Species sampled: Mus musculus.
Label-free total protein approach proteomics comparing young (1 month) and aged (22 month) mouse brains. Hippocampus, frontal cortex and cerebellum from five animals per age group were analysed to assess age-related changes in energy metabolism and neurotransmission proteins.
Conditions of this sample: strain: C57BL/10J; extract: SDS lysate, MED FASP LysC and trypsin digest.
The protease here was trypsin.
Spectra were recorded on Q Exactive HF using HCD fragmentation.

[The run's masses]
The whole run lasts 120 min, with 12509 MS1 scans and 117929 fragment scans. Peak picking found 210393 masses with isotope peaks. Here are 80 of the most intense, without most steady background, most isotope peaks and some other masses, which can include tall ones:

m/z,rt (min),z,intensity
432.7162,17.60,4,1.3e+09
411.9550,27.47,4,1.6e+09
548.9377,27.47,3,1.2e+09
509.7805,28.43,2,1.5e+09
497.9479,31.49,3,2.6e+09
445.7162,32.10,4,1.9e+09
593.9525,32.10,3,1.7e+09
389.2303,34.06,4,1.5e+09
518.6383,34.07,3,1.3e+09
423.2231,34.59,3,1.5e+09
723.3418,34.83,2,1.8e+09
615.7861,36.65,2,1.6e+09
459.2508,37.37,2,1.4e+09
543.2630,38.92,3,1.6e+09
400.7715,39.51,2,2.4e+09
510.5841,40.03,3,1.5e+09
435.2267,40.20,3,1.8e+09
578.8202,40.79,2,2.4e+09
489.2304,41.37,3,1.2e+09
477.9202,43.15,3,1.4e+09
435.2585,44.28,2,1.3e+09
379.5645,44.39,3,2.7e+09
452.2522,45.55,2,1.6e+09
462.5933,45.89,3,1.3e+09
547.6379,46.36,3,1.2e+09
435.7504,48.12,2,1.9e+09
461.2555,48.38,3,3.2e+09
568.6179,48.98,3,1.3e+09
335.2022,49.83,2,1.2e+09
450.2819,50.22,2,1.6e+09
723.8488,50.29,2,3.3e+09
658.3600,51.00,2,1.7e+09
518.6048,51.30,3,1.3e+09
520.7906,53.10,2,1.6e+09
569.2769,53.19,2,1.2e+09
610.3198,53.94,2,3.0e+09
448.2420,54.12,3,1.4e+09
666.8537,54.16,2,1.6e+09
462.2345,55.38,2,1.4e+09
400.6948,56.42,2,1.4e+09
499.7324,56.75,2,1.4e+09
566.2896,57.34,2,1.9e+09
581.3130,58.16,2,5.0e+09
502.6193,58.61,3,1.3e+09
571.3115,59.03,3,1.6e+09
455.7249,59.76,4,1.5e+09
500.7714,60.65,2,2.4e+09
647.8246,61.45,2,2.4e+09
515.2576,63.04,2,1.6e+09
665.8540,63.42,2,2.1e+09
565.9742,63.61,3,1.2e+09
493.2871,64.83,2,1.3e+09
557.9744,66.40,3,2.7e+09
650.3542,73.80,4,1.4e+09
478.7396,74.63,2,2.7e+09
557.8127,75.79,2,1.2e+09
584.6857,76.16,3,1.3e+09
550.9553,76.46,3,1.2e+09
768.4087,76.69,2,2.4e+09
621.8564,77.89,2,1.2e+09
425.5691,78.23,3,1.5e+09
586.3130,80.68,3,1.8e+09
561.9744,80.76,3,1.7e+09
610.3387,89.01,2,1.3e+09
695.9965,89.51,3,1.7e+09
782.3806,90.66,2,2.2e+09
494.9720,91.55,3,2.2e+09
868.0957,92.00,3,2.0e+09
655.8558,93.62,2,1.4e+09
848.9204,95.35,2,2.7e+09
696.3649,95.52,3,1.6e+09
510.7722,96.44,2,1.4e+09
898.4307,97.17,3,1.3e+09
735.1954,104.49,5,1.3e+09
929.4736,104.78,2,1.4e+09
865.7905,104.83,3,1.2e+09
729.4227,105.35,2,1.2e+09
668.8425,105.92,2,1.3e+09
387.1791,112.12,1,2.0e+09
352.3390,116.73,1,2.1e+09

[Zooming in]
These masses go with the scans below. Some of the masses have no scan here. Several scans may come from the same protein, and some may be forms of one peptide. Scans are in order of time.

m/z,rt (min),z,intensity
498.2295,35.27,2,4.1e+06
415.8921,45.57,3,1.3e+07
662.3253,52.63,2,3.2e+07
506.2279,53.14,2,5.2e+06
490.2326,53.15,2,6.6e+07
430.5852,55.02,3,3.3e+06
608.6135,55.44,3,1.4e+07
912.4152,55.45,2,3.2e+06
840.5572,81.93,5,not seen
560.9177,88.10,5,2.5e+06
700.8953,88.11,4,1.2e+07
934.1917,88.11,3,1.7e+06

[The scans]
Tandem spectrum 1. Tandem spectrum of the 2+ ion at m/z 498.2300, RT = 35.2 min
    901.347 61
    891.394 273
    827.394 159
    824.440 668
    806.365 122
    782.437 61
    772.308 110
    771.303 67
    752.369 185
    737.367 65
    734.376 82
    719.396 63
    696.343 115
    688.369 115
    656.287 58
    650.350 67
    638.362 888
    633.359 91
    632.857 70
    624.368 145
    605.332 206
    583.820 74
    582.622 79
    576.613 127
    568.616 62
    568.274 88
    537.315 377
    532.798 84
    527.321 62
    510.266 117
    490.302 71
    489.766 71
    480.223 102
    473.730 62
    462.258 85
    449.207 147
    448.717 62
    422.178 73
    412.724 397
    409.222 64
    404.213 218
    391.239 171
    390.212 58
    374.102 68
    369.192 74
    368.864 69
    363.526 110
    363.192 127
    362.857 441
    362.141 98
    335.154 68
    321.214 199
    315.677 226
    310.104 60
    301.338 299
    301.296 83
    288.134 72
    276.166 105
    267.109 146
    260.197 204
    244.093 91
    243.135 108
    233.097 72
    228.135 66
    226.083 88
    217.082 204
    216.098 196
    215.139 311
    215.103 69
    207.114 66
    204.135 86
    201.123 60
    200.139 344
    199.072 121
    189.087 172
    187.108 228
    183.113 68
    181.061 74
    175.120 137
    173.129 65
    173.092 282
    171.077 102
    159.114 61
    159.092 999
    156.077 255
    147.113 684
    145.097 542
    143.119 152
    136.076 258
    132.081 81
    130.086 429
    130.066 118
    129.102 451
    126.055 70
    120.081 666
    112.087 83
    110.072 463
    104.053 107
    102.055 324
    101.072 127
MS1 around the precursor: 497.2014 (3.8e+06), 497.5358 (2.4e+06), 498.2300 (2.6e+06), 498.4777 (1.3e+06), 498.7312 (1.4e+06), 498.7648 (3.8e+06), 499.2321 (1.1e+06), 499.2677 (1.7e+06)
Match: NEM(ox)DVMIK, 90%
From: Inositol monophosphatase 1 (Impa1, O55023)
Peak labels:
147.113 y1+
129.102 y1-H2O+
130.086 y1-NH3+
102.055 imm E
605.332 y5+
260.197 y2+
216.098 a2+
752.369 y6+
391.239 y3+
688.369 y6-CH4SO+
104.053 imm M
244.093 b2+
226.083 b2-H2O+
490.302 y4+
374.102 b3-NH3+

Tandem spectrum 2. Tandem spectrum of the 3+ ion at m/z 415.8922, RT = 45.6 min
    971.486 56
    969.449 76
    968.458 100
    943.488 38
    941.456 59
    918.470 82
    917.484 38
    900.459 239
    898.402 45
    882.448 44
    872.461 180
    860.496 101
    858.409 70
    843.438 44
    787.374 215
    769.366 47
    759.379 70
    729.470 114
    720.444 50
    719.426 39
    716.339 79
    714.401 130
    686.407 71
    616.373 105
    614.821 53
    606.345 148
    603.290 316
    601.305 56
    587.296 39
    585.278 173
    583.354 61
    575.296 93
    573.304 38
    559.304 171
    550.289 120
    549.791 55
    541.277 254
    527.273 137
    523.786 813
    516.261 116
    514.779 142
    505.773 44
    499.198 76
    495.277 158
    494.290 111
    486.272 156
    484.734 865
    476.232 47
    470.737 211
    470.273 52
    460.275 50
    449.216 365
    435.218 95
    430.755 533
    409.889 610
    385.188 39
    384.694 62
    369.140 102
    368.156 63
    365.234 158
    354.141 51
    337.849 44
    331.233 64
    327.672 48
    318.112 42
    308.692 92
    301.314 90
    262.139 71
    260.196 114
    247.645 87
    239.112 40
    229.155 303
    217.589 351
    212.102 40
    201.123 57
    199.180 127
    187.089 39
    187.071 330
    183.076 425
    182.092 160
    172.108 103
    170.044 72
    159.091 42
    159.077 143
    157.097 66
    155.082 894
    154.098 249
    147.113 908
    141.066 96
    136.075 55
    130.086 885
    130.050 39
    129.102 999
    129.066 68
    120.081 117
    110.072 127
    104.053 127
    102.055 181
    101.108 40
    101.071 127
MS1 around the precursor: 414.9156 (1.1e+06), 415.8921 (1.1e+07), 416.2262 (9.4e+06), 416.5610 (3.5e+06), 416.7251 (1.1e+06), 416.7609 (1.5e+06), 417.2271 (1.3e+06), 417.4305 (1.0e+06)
Match: QAGEMIREALK, 99%
From: Inositol monophosphatase 1 (Impa1, O55023)
Peak labels:
129.102 y1-H2O+
147.113 y1+
130.086 y1-NH3+
484.734 b9-H2O++
523.786 y9++
409.889 parent-H2O+++
430.755 y7++
183.076 b2-NH3+
449.216 b8-H2O++
187.071 internal-GE
541.277 b10-H2O++
102.055 imm E
559.304 y10++
182.092 b2-H2O+
365.234 y6++
495.277 y8++
486.272 y8-H2O++
159.077 internal-GE-CO
514.779 y9-H2O++
104.053 imm M
101.071 a1+
550.289 b10++
260.196 y2+
729.470 y6+
616.373 y5+
172.108 a2+
369.140 b4-NH3+
860.496 y7+
968.458 b9-H2O+
308.692 y5++
499.198 b5-H2O+
969.449 b9-NH3+
129.066 internal-AG
331.233 y3+
368.156 b4-H2O+
384.694 b7-H2O++
470.273 internal-IREA
460.275 y4+
769.366 b7-NH3+
898.402 b8-NH3+
318.112 internal-GEM
101.108 imm K
239.112 b3-H2O+
385.188 b7-NH3++

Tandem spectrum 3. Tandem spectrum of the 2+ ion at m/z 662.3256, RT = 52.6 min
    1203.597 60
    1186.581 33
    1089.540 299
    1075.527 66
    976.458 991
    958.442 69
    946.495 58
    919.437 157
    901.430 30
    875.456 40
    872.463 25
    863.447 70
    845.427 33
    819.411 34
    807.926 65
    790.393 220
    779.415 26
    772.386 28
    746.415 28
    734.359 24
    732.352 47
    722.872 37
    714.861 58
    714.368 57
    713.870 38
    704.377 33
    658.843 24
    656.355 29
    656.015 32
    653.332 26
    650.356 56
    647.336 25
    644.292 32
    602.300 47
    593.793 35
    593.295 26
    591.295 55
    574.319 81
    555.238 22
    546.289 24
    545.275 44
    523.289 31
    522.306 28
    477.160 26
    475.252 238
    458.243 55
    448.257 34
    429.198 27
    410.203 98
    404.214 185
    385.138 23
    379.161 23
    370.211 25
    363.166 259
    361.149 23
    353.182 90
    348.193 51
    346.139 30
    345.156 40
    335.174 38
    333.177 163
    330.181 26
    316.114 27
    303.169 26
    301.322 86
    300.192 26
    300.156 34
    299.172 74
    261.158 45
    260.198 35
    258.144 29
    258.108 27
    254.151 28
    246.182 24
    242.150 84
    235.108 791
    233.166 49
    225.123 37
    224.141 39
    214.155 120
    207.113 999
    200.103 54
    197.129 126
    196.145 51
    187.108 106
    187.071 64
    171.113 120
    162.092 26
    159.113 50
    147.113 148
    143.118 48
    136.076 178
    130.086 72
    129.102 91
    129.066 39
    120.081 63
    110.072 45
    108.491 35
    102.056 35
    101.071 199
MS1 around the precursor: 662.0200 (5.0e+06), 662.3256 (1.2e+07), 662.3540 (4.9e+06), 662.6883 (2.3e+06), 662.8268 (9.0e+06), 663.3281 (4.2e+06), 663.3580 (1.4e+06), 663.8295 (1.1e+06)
Match: SFIGEESVAAGEK, 99%
From: Inositol monophosphatase 1 (Impa1, O55023)
Peak labels:
207.113 a2+
976.458 y10+
235.108 b2+
1089.540 y11+
475.252 y5+
790.393 y8+
101.071 internal-AG-CO
404.214 y4+
333.177 y3+
919.437 y9+
147.113 y1+
171.113 internal-IG
187.108 internal-SV
129.102 y1-H2O+
242.150 internal-VAA
574.319 y6+
299.172 internal-VAAG
130.086 y1-NH3+
958.442 y10-H2O+
187.071 internal-GE
120.081 imm F
200.103 internal-AAG
348.193 b3+
159.113 internal-SV-CO
233.166 internal-FI-CO
143.118 internal-IG-CO
261.158 internal-FI
545.275 y11++
129.066 internal-AG
102.056 imm E
300.156 internal-IGE
901.430 y9-H2O+
258.144 y2-H2O+
772.386 y8-H2O+
258.108 internal-AGE
316.114 internal-GEE
429.198 internal-IGEE
330.181 b3-H2O+

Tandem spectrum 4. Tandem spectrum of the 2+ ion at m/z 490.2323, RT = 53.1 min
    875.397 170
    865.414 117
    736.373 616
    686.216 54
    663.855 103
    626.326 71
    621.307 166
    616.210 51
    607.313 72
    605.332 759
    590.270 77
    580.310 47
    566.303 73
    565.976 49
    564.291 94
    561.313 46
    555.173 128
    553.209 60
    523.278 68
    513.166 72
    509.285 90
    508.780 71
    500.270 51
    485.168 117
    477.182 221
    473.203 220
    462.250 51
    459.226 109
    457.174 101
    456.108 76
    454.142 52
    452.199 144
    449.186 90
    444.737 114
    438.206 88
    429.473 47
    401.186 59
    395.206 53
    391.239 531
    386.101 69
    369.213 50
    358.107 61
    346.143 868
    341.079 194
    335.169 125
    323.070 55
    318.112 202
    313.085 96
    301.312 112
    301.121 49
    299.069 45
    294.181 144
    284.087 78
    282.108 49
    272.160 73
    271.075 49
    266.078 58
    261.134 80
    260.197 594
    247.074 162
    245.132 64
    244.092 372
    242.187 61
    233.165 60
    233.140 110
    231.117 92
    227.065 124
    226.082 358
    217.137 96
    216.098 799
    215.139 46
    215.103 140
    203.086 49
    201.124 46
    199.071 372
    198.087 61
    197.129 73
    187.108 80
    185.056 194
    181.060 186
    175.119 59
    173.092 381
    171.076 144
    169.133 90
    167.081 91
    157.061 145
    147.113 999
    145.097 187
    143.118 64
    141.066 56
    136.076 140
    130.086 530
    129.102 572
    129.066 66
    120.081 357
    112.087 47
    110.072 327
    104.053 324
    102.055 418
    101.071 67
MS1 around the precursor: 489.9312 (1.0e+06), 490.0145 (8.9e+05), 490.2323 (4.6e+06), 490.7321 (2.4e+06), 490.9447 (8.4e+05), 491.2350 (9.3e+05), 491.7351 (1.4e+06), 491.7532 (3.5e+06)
Compared with scan 1, this peptide measures about 16.00 Da lighter. Shared peaks include that scan's b2+, y1+, y2+, y3+ and y5+. Moved by the same mass: scan 1's y6+ to 736.373.
Match: NEMDVMIK, 99%
From: Inositol monophosphatase 1 (Impa1, O55023)
Peak labels:
147.113 y1+
346.143 internal-MDV
216.098 a2+
605.332 y5+
736.373 y6+
260.197 y2+
129.102 y1-H2O+
391.239 y3+
130.086 y1-NH3+
102.055 imm E
244.092 b2+
226.082 b2-H2O+
104.053 imm M
477.182 internal-MDVM
227.065 b2-NH3+
865.414 y7+
459.226 internal-DVMI
358.107 b3-NH3+
242.187 y2-H2O+

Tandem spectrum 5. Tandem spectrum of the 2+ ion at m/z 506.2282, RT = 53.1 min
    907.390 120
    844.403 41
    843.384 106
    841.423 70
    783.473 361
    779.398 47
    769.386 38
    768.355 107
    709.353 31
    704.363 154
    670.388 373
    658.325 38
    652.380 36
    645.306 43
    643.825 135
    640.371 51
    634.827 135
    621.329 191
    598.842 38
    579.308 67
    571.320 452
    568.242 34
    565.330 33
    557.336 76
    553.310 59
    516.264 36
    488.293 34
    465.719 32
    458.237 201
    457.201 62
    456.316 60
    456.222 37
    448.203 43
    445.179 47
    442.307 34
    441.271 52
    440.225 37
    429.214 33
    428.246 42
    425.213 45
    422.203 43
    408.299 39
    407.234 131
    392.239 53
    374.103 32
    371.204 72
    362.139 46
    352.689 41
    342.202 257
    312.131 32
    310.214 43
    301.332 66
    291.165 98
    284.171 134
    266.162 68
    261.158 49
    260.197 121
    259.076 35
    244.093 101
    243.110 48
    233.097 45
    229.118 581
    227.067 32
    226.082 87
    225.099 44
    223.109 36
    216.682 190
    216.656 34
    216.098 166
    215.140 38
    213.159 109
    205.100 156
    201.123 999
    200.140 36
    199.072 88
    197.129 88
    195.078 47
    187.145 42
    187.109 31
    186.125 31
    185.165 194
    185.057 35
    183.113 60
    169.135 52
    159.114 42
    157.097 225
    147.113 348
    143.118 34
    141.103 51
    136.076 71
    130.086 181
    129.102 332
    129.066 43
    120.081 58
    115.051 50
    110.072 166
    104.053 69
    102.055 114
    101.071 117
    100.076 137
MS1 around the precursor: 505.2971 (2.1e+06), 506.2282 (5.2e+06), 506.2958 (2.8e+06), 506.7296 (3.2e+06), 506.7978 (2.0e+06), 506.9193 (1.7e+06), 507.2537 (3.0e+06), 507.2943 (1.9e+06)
Against scan 1, the neutral mass is about 16.00 Da heavier. Recurring here: that scan's b2+, y1+ and y2+. Shifted by that mass: that scan's y3+ to 407.234, y5+ to 621.329, y6+ to 768.355.
Match: NEM(ox)DVM(ox)IK, 99%
From: Inositol monophosphatase 1 (Impa1, O55023)
Peak labels:
147.113 y1+
129.102 y1-H2O+
621.329 y5+
130.086 y1-NH3+
216.098 a2+
704.363 y6-CH4SO+
407.234 y3+
260.197 y2+
102.055 imm E
768.355 y6+
244.093 b2+
226.082 b2-H2O+
104.053 imm M
488.293 y4-H2O+
227.067 b2-NH3+
374.103 b3-NH3+
Looks chimeric with: DILVLSSHK, 2+, precursor 506.30. Ions: b2+ 229.118, y2+ 284.171, b3+ 342.202, y3+ 371.204, b4+ 441.271, y4+ 458.237, y5+ 571.320, y6+ 670.388, y7+ 783.473

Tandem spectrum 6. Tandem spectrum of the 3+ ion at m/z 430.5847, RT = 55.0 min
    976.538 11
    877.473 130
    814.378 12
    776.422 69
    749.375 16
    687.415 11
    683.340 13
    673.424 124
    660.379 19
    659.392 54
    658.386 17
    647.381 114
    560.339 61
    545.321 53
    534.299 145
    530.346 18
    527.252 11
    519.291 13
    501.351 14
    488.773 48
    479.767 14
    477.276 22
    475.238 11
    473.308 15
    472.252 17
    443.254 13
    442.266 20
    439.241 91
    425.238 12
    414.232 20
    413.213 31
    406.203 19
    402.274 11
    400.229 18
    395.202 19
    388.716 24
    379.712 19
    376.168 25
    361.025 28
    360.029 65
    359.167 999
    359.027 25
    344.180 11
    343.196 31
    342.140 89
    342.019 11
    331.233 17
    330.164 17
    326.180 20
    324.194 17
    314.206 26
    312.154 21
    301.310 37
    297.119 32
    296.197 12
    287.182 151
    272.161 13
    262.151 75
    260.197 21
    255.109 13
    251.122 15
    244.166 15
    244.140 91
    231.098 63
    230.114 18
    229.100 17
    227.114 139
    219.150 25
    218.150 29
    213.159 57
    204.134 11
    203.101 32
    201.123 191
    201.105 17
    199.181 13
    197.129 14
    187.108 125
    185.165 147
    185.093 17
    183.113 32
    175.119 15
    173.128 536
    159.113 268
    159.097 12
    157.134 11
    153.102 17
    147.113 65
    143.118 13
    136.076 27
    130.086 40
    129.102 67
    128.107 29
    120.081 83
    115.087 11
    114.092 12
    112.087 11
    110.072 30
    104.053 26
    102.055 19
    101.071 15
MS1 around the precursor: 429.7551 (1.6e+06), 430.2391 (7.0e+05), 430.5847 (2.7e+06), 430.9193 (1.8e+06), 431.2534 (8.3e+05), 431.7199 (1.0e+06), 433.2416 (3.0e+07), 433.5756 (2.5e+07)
Match: SLLVTELGSSRK, 99%
From: Inositol monophosphatase 1 (Impa1, O55023)
Peak labels:
173.128 a2+
201.123 b2+
534.299 y5+
877.473 y8+
647.381 y6+
439.241 y8++
776.422 y7+
129.102 y1-H2O+
147.113 y1+
545.321 y10++
488.773 y9++
130.086 y1-NH3+
183.113 b2-H2O+
314.206 b3+
388.716 y7++
477.276 y4+
312.154 internal-VTE-H2O
379.712 y7-H2O++
102.055 imm E
324.194 y6++
330.164 internal-VTE
479.767 y9-H2O++
296.197 b3-H2O+
112.087 imm R-NH3
976.538 y9+
344.180 internal-TEL

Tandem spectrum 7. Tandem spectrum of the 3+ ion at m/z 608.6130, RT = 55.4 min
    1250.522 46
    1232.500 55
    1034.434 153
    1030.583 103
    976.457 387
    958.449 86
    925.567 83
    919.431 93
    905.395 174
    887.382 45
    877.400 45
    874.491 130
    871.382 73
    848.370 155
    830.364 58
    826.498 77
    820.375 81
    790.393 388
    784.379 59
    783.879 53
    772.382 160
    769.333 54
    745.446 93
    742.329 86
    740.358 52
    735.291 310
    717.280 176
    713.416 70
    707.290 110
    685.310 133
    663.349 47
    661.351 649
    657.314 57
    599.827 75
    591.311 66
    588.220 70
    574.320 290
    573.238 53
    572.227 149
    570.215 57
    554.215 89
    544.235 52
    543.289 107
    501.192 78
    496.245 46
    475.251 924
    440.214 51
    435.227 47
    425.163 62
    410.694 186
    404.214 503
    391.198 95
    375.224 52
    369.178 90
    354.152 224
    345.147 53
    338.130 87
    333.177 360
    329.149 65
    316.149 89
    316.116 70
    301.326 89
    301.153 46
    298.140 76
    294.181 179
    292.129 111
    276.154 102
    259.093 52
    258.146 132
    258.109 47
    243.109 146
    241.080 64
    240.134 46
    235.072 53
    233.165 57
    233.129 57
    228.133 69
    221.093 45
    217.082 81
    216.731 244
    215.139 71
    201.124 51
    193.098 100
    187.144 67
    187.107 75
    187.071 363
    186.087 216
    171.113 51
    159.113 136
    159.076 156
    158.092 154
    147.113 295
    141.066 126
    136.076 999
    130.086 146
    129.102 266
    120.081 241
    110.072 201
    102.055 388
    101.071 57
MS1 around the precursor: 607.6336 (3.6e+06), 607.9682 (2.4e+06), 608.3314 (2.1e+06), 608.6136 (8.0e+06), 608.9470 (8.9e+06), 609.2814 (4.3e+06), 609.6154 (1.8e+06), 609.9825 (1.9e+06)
Compared with scan 3, the neutral mass is about 500.18 Da heavier. Recurring here: scan 3's y1+, y3+, y4+, y5+, y6+, y8+, y9+ and y10+. Moved by the same mass: that scan's b2+ to 735.291 (b6+ here), b3+ to 848.370 (b7+ here).
Match: YPCHSFIGEESVAAGEK, 99%
From: Inositol monophosphatase 1 (Impa1, O55023)
Peak labels:
136.076 imm Y
475.251 y5+
661.351 y7+
404.214 y4+
790.393 y8+
102.055 imm E
976.457 y10+
187.071 internal-GE
333.177 y3+
735.291 b6+
147.113 y1+
574.320 y6+
129.102 y1-H2O+
120.081 imm F
110.072 imm H
717.280 b6-H2O+
905.395 b8+
772.382 y8-H2O+
159.076 internal-GE-CO
848.370 b7+
1034.434 b9+
572.227 internal-PCHSF
130.086 y1-NH3+
159.113 internal-SV-CO
685.310 internal-PCHSFI
258.146 y2-H2O+
276.154 y2+
919.431 y9+
316.149 y3-NH3+
338.130 internal-PCH
958.449 y10-H2O+
820.375 a7+
217.082 internal-ES
501.192 b4+
187.107 internal-SV
588.220 b5+
316.116 internal-GEE
241.080 internal-EE-H2O
425.163 internal-PCHS
830.364 b7-H2O+
570.215 b5-H2O+
233.129 a2+
1232.500 b11-H2O+
573.238 b10-H2O++
259.093 internal-EE
171.113 internal-IG
258.109 internal-AGE
1250.522 b11+
877.400 a8+
887.382 b8-H2O+

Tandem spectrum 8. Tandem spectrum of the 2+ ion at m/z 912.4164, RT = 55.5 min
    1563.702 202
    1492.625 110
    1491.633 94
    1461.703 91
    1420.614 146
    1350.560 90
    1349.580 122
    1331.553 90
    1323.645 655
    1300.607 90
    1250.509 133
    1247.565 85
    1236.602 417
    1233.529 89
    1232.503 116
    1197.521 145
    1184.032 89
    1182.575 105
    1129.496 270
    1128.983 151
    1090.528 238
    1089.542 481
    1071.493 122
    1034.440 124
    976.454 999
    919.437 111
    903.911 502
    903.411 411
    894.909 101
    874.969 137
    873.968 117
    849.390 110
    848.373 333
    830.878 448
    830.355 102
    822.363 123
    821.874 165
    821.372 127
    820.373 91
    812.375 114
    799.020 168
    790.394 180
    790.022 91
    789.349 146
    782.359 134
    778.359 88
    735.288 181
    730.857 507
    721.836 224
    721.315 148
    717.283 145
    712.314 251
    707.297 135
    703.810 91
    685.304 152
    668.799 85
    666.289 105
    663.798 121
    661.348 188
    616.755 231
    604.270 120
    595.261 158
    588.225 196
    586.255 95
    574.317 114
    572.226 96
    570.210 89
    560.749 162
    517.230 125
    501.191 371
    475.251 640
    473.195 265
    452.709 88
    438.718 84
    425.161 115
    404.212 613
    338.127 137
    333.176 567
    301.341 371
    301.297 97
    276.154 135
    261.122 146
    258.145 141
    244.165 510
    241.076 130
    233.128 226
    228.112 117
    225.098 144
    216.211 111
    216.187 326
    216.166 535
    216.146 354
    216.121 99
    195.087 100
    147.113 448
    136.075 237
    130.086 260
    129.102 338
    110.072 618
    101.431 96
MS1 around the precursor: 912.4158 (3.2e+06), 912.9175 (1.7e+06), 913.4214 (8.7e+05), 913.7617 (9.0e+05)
The same neutral mass as scan 7, in a different charge state and at about the same time. Shared peaks include scan 7's y3+, y4+, y5+, y6+, y7+, y8+, y9+ and y10+.
Match: YPCHSFIGEESVAAGEK, 99%
From: Inositol monophosphatase 1 (Impa1, O55023)
Peak labels:
976.454 y10+
1323.645 y13+
475.251 y5+
110.072 imm H
404.212 y4+
333.176 y3+
730.857 y14++
903.911 parent-NH3++
1089.542 y11+
147.113 y1+
830.878 y16++
1236.602 y12+
903.411 parent-H2O++
501.191 b4+
129.102 y1-H2O+
848.373 b7+
473.195 a4+
130.086 y1-NH3+
136.075 imm Y
616.755 b11-H2O++
233.128 a2+
721.836 y14-H2O++
1563.702 y15+
588.225 b5+
661.348 y7+
735.288 b6+
790.394 y8+
821.874 y16-H2O++
261.122 b2+
1420.614 b13+
717.283 b6-H2O+
225.098 internal-HS
258.145 y2-H2O+
338.127 internal-PCH
276.154 y2+
707.297 a6+
782.359 y15++
1250.509 b11+
241.076 internal-CH
1034.440 b9+
822.363 y16-NH3++
1349.580 b12+
1232.503 b11-H2O+
425.161 internal-PCHS
574.317 y6+
919.437 y9+
1492.625 b14+ isotope
666.289 b12-H2O++
830.355 b7-H2O+
572.226 internal-PCHSF
1491.633 b14+
820.373 a7+
1331.553 b12-H2O+
570.210 b5-H2O+

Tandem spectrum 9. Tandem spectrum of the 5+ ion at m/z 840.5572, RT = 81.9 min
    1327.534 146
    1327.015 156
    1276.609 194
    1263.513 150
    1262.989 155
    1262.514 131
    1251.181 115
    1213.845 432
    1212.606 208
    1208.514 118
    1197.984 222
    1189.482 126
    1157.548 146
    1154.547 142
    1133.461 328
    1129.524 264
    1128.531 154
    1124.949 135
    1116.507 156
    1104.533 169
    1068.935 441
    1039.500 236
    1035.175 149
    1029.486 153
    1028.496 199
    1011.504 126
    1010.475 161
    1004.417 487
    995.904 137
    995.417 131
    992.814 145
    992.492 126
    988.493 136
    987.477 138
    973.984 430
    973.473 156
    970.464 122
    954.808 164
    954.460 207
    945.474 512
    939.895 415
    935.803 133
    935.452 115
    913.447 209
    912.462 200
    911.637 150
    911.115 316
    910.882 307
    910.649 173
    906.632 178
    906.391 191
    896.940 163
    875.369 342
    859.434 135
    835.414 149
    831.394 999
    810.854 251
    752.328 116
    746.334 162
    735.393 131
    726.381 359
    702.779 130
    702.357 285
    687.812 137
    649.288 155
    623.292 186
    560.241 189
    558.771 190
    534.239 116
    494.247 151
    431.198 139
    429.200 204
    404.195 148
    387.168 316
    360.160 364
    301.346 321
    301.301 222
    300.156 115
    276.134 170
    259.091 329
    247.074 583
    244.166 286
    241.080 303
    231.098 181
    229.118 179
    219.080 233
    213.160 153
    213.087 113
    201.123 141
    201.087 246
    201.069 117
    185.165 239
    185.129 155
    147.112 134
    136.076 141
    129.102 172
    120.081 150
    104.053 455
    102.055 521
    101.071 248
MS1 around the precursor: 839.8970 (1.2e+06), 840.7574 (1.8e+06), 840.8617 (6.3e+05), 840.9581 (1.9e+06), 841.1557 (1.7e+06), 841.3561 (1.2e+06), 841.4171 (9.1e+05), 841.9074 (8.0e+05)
Match: MDLAEPPWHMPLQEEEEEEEEEEEEREEEEREK, 99%
From: Podocalyxin-like protein 2 (Podxl2, Q8CAE9)
Peak labels:
247.074 b2+
102.055 imm E
1004.417 y15++
104.053 imm M
1068.935 y16++
1213.845 y28+++
939.895 y14++
360.160 b3+
875.369 y13++
1133.461 y17++
810.854 y12++
101.071 imm Q
219.080 a2+
1197.984 y18++
429.200 internal-DLAE
560.241 b5+
129.102 y1-H2O+
1104.533 y8+
746.334 y11++
1327.015 y20++
649.288 internal-PPWHM
431.198 b4+
995.904 y15-NH3++
1124.949 y17-NH3++
147.112 y1+
1262.514 y19++
995.417 y15-H2O++
1189.482 y18-NH3++
1208.514 b10+
300.156 internal-DLA

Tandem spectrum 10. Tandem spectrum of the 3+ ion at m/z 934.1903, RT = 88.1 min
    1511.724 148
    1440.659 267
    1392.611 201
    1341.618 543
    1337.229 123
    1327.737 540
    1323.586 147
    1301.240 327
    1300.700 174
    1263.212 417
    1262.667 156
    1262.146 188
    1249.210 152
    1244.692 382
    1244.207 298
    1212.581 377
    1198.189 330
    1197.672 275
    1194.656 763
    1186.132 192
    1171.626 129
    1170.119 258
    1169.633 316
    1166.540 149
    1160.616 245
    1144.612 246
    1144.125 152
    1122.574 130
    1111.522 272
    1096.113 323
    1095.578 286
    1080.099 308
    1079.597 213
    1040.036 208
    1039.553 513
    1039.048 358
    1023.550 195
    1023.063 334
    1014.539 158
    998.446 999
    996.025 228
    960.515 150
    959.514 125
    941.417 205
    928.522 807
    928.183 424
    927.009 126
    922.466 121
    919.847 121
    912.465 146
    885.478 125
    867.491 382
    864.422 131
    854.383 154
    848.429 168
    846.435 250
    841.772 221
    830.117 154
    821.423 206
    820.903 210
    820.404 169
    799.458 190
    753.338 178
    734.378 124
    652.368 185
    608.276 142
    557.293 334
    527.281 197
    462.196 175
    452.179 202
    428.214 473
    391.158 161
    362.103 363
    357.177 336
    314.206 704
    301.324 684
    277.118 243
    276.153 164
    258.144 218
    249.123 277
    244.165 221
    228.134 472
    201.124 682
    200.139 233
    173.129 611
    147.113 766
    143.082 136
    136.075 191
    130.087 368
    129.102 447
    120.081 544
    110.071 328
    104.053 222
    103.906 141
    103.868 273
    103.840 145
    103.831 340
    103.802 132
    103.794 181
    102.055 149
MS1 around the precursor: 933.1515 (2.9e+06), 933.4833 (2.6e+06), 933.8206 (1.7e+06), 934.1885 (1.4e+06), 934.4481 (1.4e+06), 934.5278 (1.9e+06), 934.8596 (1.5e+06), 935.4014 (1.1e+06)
Relative to scan 6, this peptide measures about 1510.82 Da heavier. The peaks in common include that scan's b2+, b3+ and y1+. Shifted by that mass, divided by the ion's charge: scan 6's y6++ to 1079.597 (y19++ here), y7++ to 1144.125 (y20++ here), y8++ to 1194.656 (y21++ here), y9++ to 1244.207 (y22++ here).
Match: SLLVTELGSSRKPETLRIVLSNMEK, 90%
From: Inositol monophosphatase 1 (Impa1, O55023)
Peak labels:
928.522 parent-NH3+++
147.113 y1+
1194.656 y21++
314.206 b3+
201.124 b2+
173.129 a2+
1327.737 b24++
129.102 y1-H2O+
928.183 parent-H2O+++
1263.212 b23++
867.491 y23+++
130.087 y1-NH3+
1023.063 y18++
1080.099 y19++ isotope
1244.207 y22++
1197.672 b22++
104.053 imm M
258.144 y2-H2O+
1079.597 y19++
1186.132 y21-NH3++
652.368 y11++
1300.700 y23++
276.153 y2+
1014.539 y18-NH3++
1144.125 y20++
102.055 imm E
608.276 y5+

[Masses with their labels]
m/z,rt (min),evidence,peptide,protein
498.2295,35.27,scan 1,NEM(ox)DVMIK,Impa1
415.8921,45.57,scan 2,QAGEMIREALK,Impa1
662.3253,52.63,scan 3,SFIGEESVAAGEK,Impa1
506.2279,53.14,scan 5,NEM(ox)DVM(ox)IK,Impa1
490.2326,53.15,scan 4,NEMDVMIK,Impa1
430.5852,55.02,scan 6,SLLVTELGSSRK,Impa1
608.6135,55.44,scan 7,YPCHSFIGEESVAAGEK,Impa1
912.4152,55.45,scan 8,YPCHSFIGEESVAAGEK,Impa1
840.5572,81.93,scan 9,MDLAEPPWHMPLQEEEEEEEEEEEEREEEEREK,Podxl2
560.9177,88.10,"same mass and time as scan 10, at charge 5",SLLVTELGSSRKPETLRIVLSNMEK,Impa1
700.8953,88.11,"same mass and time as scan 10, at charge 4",SLLVTELGSSRKPETLRIVLSNMEK,Impa1
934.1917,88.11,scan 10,SLLVTELGSSRKPETLRIVLSNMEK,Impa1

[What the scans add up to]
- Scans 1, 2, 3, 4, 5, 6, 7, 8 and 10: 6 peptides of Inositol monophosphatase 1 (Impa1, O55023). These scans cover residues 18-36, 62-78 and 157-181 of its 277 residues.